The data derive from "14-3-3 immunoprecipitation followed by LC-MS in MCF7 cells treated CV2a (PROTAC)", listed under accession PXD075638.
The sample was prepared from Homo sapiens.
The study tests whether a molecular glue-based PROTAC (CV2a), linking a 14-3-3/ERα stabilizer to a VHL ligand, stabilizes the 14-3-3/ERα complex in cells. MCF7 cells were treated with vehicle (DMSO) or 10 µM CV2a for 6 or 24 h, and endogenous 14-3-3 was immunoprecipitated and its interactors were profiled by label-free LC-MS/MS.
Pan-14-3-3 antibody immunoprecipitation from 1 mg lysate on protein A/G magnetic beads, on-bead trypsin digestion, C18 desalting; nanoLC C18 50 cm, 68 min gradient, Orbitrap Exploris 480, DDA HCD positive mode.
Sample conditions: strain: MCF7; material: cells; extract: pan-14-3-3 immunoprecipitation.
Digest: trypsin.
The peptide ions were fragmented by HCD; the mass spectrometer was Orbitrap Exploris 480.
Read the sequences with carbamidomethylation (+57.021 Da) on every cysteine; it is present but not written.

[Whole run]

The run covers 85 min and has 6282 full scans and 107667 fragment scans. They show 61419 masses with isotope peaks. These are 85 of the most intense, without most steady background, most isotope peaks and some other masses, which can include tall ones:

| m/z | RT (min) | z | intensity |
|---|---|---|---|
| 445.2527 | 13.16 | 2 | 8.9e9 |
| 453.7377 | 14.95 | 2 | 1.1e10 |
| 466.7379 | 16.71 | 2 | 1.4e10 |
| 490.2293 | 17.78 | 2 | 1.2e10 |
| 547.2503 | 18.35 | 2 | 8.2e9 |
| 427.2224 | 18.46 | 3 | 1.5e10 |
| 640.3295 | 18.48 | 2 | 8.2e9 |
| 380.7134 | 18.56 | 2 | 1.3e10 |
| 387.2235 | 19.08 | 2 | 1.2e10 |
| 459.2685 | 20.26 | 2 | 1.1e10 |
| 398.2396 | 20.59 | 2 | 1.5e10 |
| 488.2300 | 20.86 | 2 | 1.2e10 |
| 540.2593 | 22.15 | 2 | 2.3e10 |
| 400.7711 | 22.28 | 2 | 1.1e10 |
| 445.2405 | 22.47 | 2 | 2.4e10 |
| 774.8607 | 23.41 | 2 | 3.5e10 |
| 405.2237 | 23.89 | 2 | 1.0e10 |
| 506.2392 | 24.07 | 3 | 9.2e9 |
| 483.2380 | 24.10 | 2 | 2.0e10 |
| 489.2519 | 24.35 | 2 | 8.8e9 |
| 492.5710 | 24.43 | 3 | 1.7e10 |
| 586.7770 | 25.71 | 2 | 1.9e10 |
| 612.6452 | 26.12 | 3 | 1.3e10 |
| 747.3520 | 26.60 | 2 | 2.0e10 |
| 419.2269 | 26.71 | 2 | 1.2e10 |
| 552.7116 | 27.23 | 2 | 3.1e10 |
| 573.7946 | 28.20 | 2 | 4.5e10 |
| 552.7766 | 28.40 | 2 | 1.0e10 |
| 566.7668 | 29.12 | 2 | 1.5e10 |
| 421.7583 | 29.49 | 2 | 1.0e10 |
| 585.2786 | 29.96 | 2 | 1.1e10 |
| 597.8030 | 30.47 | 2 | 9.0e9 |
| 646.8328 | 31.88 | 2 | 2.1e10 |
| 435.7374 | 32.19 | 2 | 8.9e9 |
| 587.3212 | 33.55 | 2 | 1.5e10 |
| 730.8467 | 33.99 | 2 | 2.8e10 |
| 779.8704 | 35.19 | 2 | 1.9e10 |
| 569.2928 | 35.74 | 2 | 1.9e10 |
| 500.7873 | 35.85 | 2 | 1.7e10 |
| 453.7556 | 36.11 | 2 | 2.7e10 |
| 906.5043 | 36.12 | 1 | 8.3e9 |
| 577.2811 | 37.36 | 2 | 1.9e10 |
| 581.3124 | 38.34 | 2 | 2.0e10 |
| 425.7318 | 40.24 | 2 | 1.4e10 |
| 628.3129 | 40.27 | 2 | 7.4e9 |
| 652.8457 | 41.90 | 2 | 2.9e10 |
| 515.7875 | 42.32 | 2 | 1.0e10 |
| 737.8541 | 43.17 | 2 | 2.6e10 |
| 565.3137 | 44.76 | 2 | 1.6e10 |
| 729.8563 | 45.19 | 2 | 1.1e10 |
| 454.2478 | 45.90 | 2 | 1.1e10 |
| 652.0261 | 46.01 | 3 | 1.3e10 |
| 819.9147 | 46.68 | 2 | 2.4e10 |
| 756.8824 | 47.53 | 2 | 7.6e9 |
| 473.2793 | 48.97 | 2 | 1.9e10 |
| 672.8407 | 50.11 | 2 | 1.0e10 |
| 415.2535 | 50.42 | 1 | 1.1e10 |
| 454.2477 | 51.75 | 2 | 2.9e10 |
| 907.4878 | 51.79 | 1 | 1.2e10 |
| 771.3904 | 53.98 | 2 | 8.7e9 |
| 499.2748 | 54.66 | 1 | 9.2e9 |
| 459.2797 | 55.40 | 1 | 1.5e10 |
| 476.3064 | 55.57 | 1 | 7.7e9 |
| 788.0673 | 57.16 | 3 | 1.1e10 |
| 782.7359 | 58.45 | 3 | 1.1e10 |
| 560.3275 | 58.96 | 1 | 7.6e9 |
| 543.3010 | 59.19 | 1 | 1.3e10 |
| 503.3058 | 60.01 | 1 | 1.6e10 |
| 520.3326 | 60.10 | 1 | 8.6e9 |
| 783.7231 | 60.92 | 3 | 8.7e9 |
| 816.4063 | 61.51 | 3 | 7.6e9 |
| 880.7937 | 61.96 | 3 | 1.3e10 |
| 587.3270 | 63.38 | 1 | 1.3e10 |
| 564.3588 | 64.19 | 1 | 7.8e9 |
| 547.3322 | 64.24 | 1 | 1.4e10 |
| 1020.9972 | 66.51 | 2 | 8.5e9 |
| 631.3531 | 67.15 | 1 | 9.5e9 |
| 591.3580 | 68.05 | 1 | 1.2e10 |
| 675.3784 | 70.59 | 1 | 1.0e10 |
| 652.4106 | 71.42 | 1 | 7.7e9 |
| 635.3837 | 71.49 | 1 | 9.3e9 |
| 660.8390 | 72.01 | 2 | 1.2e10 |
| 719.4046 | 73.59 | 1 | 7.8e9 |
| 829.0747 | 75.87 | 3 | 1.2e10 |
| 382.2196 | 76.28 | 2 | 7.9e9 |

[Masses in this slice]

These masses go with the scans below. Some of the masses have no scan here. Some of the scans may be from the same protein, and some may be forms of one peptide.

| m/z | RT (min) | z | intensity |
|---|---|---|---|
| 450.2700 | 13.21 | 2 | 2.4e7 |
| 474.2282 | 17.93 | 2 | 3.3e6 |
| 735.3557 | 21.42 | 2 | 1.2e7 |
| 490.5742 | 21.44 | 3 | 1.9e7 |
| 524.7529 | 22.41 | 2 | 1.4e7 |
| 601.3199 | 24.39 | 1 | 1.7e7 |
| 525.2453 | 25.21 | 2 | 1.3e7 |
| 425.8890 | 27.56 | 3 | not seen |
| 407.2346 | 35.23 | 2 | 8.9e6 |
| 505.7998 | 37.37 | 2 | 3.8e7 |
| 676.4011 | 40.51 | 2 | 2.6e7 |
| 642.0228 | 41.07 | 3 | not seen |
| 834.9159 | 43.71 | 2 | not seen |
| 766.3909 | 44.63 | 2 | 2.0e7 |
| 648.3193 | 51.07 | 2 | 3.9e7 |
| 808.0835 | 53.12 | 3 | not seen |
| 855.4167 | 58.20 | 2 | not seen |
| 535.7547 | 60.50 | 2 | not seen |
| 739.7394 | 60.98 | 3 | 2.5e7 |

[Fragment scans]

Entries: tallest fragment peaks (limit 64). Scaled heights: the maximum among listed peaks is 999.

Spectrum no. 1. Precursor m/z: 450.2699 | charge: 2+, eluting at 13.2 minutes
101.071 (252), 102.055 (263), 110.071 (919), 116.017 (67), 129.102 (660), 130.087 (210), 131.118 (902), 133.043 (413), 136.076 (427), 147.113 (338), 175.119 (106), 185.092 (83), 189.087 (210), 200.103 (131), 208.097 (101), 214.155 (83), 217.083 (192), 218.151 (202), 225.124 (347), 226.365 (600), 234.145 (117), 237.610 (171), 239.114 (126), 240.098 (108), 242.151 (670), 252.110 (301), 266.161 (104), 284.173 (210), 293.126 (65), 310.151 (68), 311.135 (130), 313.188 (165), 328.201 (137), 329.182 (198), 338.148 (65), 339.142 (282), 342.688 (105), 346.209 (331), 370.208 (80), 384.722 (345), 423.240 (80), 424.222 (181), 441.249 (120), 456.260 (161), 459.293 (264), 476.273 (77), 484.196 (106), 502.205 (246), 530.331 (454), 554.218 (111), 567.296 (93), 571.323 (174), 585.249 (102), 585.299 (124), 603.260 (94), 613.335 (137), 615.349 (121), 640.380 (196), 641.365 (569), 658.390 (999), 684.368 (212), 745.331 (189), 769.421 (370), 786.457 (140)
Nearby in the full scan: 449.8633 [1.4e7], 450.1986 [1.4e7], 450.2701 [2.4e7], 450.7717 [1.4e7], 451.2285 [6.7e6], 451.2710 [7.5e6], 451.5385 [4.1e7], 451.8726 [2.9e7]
Proposed peptides:
1. LQQAIQAK (99%)
From: Ataxin-1 (ATXN1, P54253)
Peak annotations: 101.07 = Q immonium, 129.10 = y1-18, 130.09 = y1-17, 147.11 = y1, 214.16 = a2, 218.15 = y2, 225.12 = b2-17, 242.15 = b2, 313.19 = int QAI, 328.20 = y3-18, 329.18 = y3-17, 346.21 = y3, 370.21 = b3, 423.24 = b4-18, 424.22 = b4-17, 441.25 = b4, 459.29 = y4, 530.33 = y5, 641.37 = y6-17, 658.39 = y6, 769.42 = y7-17, 786.46 = y7
Likely co-fragmented peptide: HNSYTCEATHK (3+), giving 252.11 = b2, 284.17 = y2, 339.14 = b3, 456.26 = y4, 502.21 = b4, 585.30 = y5, 745.33 = y6

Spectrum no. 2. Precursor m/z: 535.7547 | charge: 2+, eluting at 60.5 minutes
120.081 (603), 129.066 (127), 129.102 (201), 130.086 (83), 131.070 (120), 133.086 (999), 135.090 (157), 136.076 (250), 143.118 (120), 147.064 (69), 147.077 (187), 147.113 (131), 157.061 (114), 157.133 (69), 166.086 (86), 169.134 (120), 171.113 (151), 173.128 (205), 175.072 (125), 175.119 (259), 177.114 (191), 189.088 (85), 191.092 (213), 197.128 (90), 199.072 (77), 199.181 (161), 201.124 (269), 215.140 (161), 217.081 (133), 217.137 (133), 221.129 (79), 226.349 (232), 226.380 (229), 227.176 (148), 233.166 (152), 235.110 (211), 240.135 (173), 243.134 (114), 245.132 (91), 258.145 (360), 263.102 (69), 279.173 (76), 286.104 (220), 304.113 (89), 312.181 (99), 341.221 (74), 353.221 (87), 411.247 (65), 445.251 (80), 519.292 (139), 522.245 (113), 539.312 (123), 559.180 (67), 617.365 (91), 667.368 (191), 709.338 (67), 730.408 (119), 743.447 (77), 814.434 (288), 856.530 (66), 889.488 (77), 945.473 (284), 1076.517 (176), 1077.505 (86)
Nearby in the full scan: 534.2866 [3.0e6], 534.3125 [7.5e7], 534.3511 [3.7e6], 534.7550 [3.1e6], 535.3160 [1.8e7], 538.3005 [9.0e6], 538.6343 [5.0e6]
Proposed peptides:
1. DFVNMM(+15.99)LGK (50%)
2. DFVNM(+15.99)MLGK (40%)
The fragments leave the site open.
From: Allograft inflammatory factor 1-like (AIF1L, Q9BQI0)
Peak annotations (best match): 120.08 = F immonium, 129.10 = y1-18, 130.09 = y1-17, 147.11 = y1, 235.11 = a2, 263.10 = b2, 709.34 = y6

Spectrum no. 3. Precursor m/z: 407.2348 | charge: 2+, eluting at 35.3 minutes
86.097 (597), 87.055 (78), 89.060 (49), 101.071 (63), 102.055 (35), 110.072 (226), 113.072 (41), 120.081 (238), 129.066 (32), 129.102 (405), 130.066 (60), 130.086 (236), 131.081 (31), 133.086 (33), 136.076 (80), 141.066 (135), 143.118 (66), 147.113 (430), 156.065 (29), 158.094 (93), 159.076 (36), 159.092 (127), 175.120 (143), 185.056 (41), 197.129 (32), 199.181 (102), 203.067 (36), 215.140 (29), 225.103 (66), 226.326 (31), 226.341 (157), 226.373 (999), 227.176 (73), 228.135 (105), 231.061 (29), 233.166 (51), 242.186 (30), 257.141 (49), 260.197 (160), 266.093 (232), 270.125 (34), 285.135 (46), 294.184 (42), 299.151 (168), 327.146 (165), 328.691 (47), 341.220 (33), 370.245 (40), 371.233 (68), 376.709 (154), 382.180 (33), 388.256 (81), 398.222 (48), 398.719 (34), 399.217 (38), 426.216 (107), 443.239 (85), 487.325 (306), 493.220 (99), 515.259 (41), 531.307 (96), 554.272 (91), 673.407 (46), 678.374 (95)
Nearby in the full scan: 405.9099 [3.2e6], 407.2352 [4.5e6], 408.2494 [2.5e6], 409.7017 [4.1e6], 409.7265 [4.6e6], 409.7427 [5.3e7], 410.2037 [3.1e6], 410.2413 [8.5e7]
Proposed peptides: no confident match

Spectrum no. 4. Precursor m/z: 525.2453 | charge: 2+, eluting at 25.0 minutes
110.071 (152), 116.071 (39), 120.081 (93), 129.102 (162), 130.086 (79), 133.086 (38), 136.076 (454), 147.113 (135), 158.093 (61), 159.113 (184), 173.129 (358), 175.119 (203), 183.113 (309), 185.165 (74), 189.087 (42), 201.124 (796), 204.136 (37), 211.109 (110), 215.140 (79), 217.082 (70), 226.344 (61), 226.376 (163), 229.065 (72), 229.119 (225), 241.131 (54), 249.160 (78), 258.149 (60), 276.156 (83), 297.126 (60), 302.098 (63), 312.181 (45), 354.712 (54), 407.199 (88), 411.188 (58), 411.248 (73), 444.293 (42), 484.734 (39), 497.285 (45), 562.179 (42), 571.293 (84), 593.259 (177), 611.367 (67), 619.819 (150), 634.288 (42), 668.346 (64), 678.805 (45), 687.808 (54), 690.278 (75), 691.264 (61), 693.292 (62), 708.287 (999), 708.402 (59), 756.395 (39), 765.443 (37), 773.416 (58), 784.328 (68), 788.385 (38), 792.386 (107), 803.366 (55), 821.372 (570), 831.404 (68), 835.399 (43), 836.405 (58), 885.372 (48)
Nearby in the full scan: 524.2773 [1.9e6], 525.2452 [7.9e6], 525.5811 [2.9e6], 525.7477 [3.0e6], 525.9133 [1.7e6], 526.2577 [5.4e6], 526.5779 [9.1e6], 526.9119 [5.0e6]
Proposed peptides:
1. EVLN(+0.98)GEMEK (99%)
From: Ataxin-1 (ATXN1, P54253)
Peak annotations: 129.10 = y1-18, 130.09 = y1-17, 147.11 = y1, 201.12 = a2, 211.11 = b2-18, 229.12 = b2, 276.16 = y2, 302.10 = int N(+0.98)GE, 407.20 = y3, 411.19 = y7^2+, 593.26 = y5, 690.28 = y6-18, 691.26 = y6-17, 708.29 = y6, 803.37 = y7-18, 821.37 = y7, 885.37 = b8-18

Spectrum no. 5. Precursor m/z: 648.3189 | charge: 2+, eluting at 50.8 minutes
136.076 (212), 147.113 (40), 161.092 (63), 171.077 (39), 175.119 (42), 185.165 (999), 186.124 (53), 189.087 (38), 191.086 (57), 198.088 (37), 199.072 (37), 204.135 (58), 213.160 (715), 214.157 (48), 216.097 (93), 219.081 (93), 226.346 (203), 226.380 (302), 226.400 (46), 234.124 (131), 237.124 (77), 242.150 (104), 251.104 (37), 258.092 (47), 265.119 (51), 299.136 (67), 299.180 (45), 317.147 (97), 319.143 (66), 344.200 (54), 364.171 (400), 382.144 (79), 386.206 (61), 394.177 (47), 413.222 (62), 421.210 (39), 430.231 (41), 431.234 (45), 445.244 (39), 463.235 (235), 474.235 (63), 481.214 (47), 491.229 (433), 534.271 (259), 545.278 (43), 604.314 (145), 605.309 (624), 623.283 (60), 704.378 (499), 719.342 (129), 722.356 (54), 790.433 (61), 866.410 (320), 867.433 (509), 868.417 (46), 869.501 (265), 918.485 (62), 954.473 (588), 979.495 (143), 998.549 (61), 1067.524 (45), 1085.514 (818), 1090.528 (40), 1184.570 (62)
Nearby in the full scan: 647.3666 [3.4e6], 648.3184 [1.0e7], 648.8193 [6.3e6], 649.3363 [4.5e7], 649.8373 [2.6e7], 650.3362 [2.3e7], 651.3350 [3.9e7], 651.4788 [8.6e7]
Proposed peptides:
1. TSQLFDLPCSK (99%)
From: Ataxin-1 (ATXN1, P54253)
Peak annotations: 147.11 = y1, 161.09 = a2, 171.08 = b2-18, 189.09 = b2, 299.14 = b3-18, 317.15 = b3, 394.18 = y3, 430.23 = b4, 491.23 = y4, 545.28 = y9-18^2+, 604.31 = y5, 719.34 = y6, 866.41 = y7, 979.50 = y8, 1090.53 = y9-17

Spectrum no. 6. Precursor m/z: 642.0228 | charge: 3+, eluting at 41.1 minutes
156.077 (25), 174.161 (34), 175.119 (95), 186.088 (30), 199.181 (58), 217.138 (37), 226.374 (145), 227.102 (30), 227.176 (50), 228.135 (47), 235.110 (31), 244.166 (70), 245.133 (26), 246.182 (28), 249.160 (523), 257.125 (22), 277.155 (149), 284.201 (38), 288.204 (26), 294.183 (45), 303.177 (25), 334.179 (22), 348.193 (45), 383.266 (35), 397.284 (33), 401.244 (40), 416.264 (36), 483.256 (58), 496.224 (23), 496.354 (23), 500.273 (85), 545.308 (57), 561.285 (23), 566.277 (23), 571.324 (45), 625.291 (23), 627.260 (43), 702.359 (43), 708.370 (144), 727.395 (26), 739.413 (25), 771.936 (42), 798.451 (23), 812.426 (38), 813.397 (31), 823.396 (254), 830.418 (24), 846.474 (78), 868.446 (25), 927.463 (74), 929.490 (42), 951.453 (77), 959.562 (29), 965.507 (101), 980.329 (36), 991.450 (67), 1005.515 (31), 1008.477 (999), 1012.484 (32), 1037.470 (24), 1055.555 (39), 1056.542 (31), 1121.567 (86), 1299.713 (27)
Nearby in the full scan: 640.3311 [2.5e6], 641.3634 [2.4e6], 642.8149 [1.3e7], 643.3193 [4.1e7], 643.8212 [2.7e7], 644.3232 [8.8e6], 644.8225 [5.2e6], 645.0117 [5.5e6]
Proposed peptides:
1. GISTKPVYIPEVELNHK (45%)
From: E3 ubiquitin/ISG15 ligase TRIM25 (TRIM25, Q14258), if the peptide is right
Peak annotations: 483.26 = y8^2+, 739.41 = y6, 812.43 = b15-17^2+, 846.47 = b8, 868.45 = y7, 959.56 = b9, 965.51 = y8
Likely co-fragmented peptide: YLGQDYEQLR (2+), giving 175.12 = y1, 277.16 = b2, 288.20 = y2, 334.18 = b3, 416.26 = y3, 545.31 = y4, 708.37 = y5, 823.40 = y6, 951.45 = y7, 1008.48 = y8, 1121.57 = y9

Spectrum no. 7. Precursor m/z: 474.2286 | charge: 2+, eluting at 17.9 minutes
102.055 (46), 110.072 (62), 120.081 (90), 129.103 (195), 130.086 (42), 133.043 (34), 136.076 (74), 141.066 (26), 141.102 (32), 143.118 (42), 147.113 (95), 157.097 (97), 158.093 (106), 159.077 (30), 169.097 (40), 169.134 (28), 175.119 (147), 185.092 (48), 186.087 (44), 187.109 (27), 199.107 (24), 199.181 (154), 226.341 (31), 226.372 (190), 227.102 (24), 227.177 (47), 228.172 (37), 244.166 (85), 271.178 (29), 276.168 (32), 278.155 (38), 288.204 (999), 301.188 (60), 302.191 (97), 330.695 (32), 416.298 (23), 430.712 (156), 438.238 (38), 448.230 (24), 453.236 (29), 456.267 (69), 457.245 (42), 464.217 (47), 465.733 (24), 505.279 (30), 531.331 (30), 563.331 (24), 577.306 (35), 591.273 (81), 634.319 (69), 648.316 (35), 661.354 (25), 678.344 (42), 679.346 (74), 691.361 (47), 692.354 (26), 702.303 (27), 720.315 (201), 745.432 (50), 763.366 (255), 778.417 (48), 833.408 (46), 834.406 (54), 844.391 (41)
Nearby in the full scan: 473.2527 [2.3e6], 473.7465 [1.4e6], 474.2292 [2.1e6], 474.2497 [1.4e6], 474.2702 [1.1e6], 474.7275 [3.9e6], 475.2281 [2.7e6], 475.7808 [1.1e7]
Proposed peptides:
1. SPEEFNPK (99%)
From: TBC1 domain family member 9 (TBC1D9, Q6ZT07)
Peak annotations: 102.06 = E immonium, 120.08 = F immonium, 129.10 = y1-18, 130.09 = y1-17, 147.11 = y1, 157.10 = a2, 185.09 = b2, 244.17 = y2, 430.71 = y7^2+, 505.28 = y4, 634.32 = y5, 763.37 = y6

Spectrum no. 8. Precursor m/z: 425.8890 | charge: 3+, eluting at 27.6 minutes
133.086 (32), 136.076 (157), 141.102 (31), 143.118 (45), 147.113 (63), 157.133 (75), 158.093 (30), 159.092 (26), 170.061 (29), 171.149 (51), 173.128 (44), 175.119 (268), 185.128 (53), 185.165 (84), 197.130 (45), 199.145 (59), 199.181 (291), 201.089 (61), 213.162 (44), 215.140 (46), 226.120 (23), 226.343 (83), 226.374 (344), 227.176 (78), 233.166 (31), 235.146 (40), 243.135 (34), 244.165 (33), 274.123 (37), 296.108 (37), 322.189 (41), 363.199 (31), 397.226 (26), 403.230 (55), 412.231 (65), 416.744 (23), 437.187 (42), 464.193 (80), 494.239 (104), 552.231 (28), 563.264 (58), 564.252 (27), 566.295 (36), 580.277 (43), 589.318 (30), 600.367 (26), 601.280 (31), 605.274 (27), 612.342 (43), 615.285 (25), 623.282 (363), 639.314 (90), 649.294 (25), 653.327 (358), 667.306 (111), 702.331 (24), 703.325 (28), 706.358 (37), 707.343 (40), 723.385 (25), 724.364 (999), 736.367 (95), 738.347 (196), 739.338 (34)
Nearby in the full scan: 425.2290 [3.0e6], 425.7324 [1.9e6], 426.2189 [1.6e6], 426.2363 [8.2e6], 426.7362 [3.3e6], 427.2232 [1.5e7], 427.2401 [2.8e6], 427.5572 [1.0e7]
Proposed peptides:
1. LCYVQSLAGHK (90%)
From: Lysosomal-trafficking regulator (LYST, Q99698)
Peak annotations: 136.08 = Y immonium, 147.11 = y1, 274.12 = b2, 412.23 = y4, 437.19 = b3, 612.34 = y6, 723.39 = y7-17

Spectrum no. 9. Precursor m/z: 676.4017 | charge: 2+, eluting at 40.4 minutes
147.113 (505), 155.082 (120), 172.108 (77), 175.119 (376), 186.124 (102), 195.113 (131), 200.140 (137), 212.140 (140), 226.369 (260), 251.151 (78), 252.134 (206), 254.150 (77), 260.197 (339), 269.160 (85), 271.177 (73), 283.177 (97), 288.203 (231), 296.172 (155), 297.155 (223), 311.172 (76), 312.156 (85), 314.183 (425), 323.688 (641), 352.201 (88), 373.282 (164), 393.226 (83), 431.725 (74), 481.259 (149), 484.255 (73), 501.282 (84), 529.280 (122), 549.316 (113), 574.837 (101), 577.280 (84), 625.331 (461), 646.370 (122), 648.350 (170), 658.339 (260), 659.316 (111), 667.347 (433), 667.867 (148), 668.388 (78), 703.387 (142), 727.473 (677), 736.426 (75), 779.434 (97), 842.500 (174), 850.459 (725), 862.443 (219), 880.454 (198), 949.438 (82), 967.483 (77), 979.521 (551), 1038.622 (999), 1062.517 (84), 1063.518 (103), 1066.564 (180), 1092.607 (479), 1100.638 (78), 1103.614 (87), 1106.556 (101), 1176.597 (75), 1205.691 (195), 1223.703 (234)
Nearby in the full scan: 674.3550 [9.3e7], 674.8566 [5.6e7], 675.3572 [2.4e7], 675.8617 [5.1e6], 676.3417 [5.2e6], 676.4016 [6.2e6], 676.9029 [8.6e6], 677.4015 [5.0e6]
Proposed peptides:
1. KGQPVDPASVLLK (99%)
From: Ataxin-1 (ATXN1, P54253)
Peak annotations: 147.11 = y1, 186.12 = b2, 260.20 = y2, 296.17 = b3-18, 297.16 = b3-17, 312.16 = int PVD, 314.18 = b3, 373.28 = y3, 393.23 = b4-18, 431.73 = b9-18^2+, 481.26 = b10-18^2+, 574.84 = y11-18^2+, 625.33 = b6, 727.47 = y7, 842.50 = y8, 862.44 = b9-18, 880.45 = b9, 979.52 = b10, 1038.62 = y10, 1092.61 = b11, 1205.69 = b12, 1223.70 = y12

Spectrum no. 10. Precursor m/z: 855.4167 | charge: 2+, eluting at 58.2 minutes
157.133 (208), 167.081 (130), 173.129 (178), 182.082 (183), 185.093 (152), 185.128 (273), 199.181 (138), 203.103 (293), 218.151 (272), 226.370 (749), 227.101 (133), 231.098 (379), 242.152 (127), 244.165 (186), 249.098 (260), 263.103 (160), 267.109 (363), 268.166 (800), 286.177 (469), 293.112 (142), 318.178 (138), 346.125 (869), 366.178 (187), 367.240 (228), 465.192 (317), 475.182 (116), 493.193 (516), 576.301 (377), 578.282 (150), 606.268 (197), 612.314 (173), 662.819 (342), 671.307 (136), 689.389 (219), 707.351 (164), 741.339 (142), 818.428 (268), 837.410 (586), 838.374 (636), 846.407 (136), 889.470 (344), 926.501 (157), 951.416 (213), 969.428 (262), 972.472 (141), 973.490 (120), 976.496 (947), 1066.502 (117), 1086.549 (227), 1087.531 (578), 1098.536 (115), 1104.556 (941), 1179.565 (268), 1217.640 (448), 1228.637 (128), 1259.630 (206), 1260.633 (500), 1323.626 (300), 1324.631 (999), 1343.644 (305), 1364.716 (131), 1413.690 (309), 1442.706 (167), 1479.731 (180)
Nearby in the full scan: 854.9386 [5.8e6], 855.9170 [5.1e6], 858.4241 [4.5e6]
Proposed peptides:
1. TEDFIQSAEISNDLK (99%)
From: Ataxin-1 (ATXN1, P54253)
Peak annotations: 203.10 = a2, 231.10 = b2, 346.13 = b3, 475.18 = b4-18, 493.19 = b4, 576.30 = y5, 689.39 = y6, 818.43 = y7, 846.41 = parent-18^2+, 889.47 = y8, 976.50 = y9, 1086.55 = y10-18, 1087.53 = y10-17, 1104.56 = y10, 1217.64 = y11, 1364.72 = y12, 1479.73 = y13

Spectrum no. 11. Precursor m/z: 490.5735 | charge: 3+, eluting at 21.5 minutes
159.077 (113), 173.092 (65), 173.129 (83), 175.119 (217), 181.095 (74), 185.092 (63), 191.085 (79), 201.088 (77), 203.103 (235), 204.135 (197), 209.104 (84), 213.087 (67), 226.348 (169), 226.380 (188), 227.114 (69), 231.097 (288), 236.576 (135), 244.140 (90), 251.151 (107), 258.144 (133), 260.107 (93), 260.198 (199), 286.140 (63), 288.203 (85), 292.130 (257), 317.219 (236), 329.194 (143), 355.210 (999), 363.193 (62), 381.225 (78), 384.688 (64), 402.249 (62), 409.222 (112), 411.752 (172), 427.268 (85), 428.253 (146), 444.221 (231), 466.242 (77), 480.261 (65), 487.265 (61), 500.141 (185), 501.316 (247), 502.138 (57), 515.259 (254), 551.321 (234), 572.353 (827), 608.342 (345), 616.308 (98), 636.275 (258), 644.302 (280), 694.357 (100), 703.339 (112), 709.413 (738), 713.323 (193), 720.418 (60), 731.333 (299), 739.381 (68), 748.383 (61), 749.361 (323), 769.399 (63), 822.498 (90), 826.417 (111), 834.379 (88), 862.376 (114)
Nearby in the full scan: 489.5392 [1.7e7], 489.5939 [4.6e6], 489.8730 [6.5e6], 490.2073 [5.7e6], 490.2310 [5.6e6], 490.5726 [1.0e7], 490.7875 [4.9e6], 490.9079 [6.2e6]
Proposed peptides:
1. SRAEAESWYRSK (90%)
From: Keratin, type II cuticular Hb3 (KRT83, P78385) (or a close relative), a common contaminant
Peak annotations: 227.11 = b2-17, 244.14 = b2, 444.22 = b4, 487.27 = a5, 515.26 = b5, 616.31 = a6, 644.30 = b6, 703.34 = a7, 713.32 = b7-18, 731.33 = b7, 739.38 = y5, 826.42 = y6

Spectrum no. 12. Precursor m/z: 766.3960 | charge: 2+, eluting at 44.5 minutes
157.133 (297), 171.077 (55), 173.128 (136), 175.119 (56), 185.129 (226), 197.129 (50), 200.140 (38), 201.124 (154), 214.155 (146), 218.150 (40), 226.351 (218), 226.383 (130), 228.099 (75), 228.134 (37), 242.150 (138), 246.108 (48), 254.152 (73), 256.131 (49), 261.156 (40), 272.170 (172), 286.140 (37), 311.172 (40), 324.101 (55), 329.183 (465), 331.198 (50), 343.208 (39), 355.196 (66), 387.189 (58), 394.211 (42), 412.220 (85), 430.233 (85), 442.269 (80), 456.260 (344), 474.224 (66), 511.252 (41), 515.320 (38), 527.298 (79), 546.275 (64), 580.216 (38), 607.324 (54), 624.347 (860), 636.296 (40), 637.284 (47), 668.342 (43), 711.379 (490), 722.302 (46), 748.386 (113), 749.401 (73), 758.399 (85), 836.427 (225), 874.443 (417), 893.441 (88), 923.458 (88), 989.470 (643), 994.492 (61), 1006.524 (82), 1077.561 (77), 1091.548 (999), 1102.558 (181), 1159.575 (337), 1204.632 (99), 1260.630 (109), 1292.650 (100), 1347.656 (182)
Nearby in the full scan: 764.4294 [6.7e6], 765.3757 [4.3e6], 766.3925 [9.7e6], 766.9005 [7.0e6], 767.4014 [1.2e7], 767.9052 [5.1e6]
Proposed peptides:
1. ALSTGLDYSPPSAPR (90%)
From: Ataxin-1 (ATXN1, P54253)
Peak annotations: 157.13 = a2, 173.13 = int LS-28, 175.12 = y1, 185.13 = b2, 201.12 = int LS, 228.10 = int STG-18, 246.11 = int STG, 254.15 = b3-18, 256.13 = int PSA, 272.17 = y2, 286.14 = int GLD, 343.21 = y3, 355.20 = b4-18, 387.19 = int TGLD, 412.22 = b5-18, 430.23 = b5, 527.30 = y5, 607.32 = y6-17, 624.35 = y6, 711.38 = y7, 874.44 = y8, 989.47 = y9, 1159.58 = y11, 1347.66 = y13

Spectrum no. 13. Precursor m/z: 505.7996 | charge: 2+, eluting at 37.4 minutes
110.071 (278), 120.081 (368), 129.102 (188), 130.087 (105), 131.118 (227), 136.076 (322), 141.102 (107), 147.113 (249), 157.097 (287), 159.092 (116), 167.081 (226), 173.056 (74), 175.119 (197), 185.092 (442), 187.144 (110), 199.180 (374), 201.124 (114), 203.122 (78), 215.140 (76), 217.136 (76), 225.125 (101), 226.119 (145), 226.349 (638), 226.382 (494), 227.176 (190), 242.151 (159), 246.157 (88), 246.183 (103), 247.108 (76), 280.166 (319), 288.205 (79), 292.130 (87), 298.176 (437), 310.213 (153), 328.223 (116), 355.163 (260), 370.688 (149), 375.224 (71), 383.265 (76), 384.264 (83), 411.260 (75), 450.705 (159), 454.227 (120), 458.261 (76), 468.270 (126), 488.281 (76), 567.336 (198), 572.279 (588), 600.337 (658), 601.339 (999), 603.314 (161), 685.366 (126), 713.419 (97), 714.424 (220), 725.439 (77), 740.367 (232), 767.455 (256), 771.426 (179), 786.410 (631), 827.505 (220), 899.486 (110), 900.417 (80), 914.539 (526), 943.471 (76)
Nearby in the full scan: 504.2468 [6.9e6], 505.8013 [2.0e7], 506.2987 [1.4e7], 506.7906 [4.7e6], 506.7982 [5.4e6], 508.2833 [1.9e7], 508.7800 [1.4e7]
Proposed peptides:
1. PSLIPQEVK (99%)
From: Ataxin-1 (ATXN1, P54253)
Peak annotations: 129.10 = y1-18, 130.09 = y1-17, 147.11 = y1, 157.10 = a2, 167.08 = b2-18, 185.09 = b2, 246.18 = y2, 280.17 = b3-18, 298.18 = b3, 355.16 = int PQE, 375.22 = y3, 383.27 = a4, 411.26 = b4, 454.23 = int PQEV, 600.34 = y5, 713.42 = y6

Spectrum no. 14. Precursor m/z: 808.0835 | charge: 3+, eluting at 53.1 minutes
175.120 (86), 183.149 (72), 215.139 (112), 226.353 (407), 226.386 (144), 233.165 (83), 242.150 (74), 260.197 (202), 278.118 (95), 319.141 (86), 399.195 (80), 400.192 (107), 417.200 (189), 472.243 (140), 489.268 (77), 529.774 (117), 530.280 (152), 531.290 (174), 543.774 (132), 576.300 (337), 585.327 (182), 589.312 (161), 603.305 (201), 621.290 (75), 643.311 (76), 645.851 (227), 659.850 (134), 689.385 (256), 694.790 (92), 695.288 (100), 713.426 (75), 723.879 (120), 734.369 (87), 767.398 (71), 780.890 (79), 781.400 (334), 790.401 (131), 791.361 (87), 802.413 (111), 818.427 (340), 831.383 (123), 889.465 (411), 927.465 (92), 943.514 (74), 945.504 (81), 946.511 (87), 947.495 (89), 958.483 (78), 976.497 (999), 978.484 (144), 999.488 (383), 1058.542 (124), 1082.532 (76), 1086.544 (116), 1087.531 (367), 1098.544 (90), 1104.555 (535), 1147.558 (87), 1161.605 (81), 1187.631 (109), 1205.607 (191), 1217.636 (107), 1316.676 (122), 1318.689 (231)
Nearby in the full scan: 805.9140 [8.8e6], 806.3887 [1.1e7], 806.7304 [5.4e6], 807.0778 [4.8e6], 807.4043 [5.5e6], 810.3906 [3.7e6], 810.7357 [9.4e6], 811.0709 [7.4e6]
Relative to scan 10, this peptide measures about 712.41 Da heavier. Recurring here: that scan's y5, y6, y7, y8, y9, y10 and y11. Shifted by that mass: that scan's b2 to 943.51 (b8 here), b3 to 1058.54 (b9 here), b4 to 1205.61 (b10 here).
Proposed peptides:
1. KVEDLKTEDFIQSAEISNDLK (99%)
From: Ataxin-1 (ATXN1, P54253)
Peak annotations: 242.15 = int IQ, 260.20 = y2, 472.24 = b4, 489.27 = y4, 529.77 = b9^2+, 530.28 = b9^2+ iso1, 543.77 = y10-18^2+, 576.30 = y5, 585.33 = b5, 603.31 = b10^2+, 659.85 = b11^2+, 689.39 = y6, 713.43 = b6, 723.88 = b12^2+, 767.40 = b13^2+, 802.41 = parent-17^3+, 818.43 = y7, 889.47 = y8, 943.51 = b8, 958.48 = y9-18, 976.50 = y9, 1058.54 = b9, 1086.54 = y10-18, 1087.53 = y10-17, 1104.56 = y10, 1205.61 = b10, 1217.64 = y11, 1318.69 = b11

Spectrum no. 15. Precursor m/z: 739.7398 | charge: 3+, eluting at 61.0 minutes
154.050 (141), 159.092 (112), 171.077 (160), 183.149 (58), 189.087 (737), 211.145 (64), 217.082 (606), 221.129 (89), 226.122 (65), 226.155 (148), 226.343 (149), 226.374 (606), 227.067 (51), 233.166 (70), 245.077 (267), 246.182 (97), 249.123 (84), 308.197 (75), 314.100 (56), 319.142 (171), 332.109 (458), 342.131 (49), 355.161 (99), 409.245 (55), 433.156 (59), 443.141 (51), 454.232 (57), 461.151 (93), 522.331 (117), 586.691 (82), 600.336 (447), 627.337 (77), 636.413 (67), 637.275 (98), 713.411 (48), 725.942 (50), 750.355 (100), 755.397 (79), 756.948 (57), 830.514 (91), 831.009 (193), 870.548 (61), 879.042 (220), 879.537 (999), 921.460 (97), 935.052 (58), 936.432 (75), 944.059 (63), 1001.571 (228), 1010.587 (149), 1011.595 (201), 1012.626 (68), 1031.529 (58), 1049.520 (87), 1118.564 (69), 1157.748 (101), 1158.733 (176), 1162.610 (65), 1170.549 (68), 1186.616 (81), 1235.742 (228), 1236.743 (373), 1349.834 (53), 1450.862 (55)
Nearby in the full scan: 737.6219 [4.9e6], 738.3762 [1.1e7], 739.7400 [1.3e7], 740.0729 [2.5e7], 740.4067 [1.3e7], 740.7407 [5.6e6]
Against scan 13, this peptide measures about 1206.61 Da heavier. The peaks in common include that scan's y2, y5 and y6.
Proposed peptides:
1. SEDEPPLTLPKPSLIPQEVK (90%)
From: Ataxin-1 (ATXN1, P54253)
Peak annotations: 189.09 = a2, 217.08 = b2, 246.18 = y2, 308.20 = int PPL, 314.10 = b3-18, 332.11 = b3, 342.13 = int DEP, 355.16 = int PQE, 409.25 = int PPLT, 433.16 = a4, 443.14 = b4-18, 454.23 = int PQEV, 461.15 = b4, 522.33 = int PPLTL, 600.34 = y5, 636.41 = int PKPSLI, 713.41 = y6, 830.51 = y15^2+, 879.04 = y16^2+, 935.05 = y17-17^2+, 1010.59 = y9, 1235.74 = y11

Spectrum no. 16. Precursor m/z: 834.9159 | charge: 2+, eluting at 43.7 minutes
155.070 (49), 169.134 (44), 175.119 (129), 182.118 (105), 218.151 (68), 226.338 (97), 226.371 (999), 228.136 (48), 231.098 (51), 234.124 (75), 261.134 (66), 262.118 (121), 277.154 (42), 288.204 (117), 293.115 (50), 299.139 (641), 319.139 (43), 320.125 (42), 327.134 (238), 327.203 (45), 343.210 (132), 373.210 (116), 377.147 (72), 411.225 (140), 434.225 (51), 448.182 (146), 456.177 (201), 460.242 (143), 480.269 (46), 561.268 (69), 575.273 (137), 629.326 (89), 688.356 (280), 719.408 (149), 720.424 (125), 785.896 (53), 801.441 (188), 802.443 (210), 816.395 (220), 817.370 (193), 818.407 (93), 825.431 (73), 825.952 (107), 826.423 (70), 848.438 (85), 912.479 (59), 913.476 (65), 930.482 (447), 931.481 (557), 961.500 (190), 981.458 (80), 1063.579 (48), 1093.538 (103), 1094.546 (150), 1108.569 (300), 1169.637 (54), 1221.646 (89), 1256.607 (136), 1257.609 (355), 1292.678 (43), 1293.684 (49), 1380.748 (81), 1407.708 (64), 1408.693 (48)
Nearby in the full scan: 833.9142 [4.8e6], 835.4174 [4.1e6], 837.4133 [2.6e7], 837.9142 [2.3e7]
Proposed peptides:
1. NFDALFQPQQHPAR (99%)
From: Phenylalanine--tRNA ligase alpha subunit (FARSA, Q9Y285)
Peak annotations: 175.12 = y1, 234.12 = a2, 262.12 = b2, 343.21 = y3, 377.15 = b3, 448.18 = b4, 480.27 = y4, 561.27 = b5, 961.50 = y8, 1108.57 = y9, 1221.65 = y10, 1292.68 = y11, 1293.68 = y11 iso1, 1407.71 = y12

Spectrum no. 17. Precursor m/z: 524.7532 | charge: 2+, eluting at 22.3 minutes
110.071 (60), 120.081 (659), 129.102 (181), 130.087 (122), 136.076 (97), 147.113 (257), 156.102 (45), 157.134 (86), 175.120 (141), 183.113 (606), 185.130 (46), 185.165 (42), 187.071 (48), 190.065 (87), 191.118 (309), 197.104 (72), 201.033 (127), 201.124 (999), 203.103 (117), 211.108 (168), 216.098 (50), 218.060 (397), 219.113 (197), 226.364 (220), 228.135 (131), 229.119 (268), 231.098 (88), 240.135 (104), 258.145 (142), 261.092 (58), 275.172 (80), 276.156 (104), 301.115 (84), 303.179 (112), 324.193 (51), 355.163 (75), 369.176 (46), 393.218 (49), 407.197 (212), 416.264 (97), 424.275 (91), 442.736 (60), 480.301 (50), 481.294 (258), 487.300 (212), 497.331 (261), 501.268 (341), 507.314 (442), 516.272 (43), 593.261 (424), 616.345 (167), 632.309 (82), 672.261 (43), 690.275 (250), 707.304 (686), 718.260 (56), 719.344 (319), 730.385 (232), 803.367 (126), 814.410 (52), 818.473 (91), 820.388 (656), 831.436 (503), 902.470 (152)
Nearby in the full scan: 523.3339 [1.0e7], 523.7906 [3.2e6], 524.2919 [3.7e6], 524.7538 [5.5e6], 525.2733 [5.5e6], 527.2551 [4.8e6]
Relative to scan 4, this peptide measures about 0.98 Da lighter. Recurring here: scan 4's b2, y1, y2, y3 and y5. Shifted by that mass: that scan's y6 to 707.30, y7 to 820.39.
Proposed peptides:
1. EVLNGEMEK (99%)
From: Ataxin-1 (ATXN1, P54253)
Peak annotations: 129.10 = y1-18, 130.09 = y1-17, 147.11 = y1, 201.12 = a2, 211.11 = b2-18, 229.12 = b2, 258.15 = y2-18, 276.16 = y2, 301.12 = int NGE, 324.19 = b3-18, 407.20 = y3, 593.26 = y5, 690.28 = y6-17, 707.30 = y6, 803.37 = y7-17, 820.39 = y7
Likely co-fragmented peptide: FATNEAIQR (2+), giving 175.12 = y1, 219.11 = b2, 303.18 = y2, 416.26 = y3, 487.30 = y4, 616.35 = y5, 730.39 = y6, 831.44 = y7, 902.47 = y8

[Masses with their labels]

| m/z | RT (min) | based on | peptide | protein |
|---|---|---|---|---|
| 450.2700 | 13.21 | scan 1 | LQQAIQAK | ATXN1 |
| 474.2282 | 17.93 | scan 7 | SPEEFNPK | TBC1D9 |
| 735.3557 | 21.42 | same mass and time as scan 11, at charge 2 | SRAEAESWYRSK | KRT83 (or a close relative), a contaminant |
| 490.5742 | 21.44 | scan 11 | SRAEAESWYRSK | KRT83 (or a close relative), a contaminant |
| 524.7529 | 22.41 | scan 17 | EVLNGEMEK | ATXN1 |
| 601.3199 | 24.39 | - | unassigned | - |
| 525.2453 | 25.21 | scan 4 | EVLN(+0.98)GEMEK | ATXN1 |
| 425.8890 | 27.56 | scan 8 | LCYVQSLAGHK | LYST |
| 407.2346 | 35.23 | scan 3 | unassigned | - |
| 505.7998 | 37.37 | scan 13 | PSLIPQEVK | ATXN1 |
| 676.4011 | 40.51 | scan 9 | KGQPVDPASVLLK | ATXN1 |
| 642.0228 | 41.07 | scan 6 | GISTKPVYIPEVELNHK (only a guess) | TRIM25, if the peptide is right |
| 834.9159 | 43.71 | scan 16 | NFDALFQPQQHPAR | FARSA |
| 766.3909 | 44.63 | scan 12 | ALSTGLDYSPPSAPR | ATXN1 |
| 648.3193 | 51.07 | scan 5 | TSQLFDLPCSK | ATXN1 |
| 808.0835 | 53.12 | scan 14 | KVEDLKTEDFIQSAEISNDLK | ATXN1 |
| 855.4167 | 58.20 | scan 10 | TEDFIQSAEISNDLK | ATXN1 |
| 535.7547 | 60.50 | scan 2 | DFVNMM(+15.99)LGK (site uncertain) | AIF1L |
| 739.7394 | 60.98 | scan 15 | SEDEPPLTLPKPSLIPQEVK | ATXN1 |

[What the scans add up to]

- Scans 1, 4, 5, 9, 10, 12, 13, 14, 15 and 17: 9 peptides of Ataxin-1 (ATXN1, P54253). These scans cover residues 80-94, 314-330, 589-609, 665-675, 697-709 and 785-804 of its 815 residues.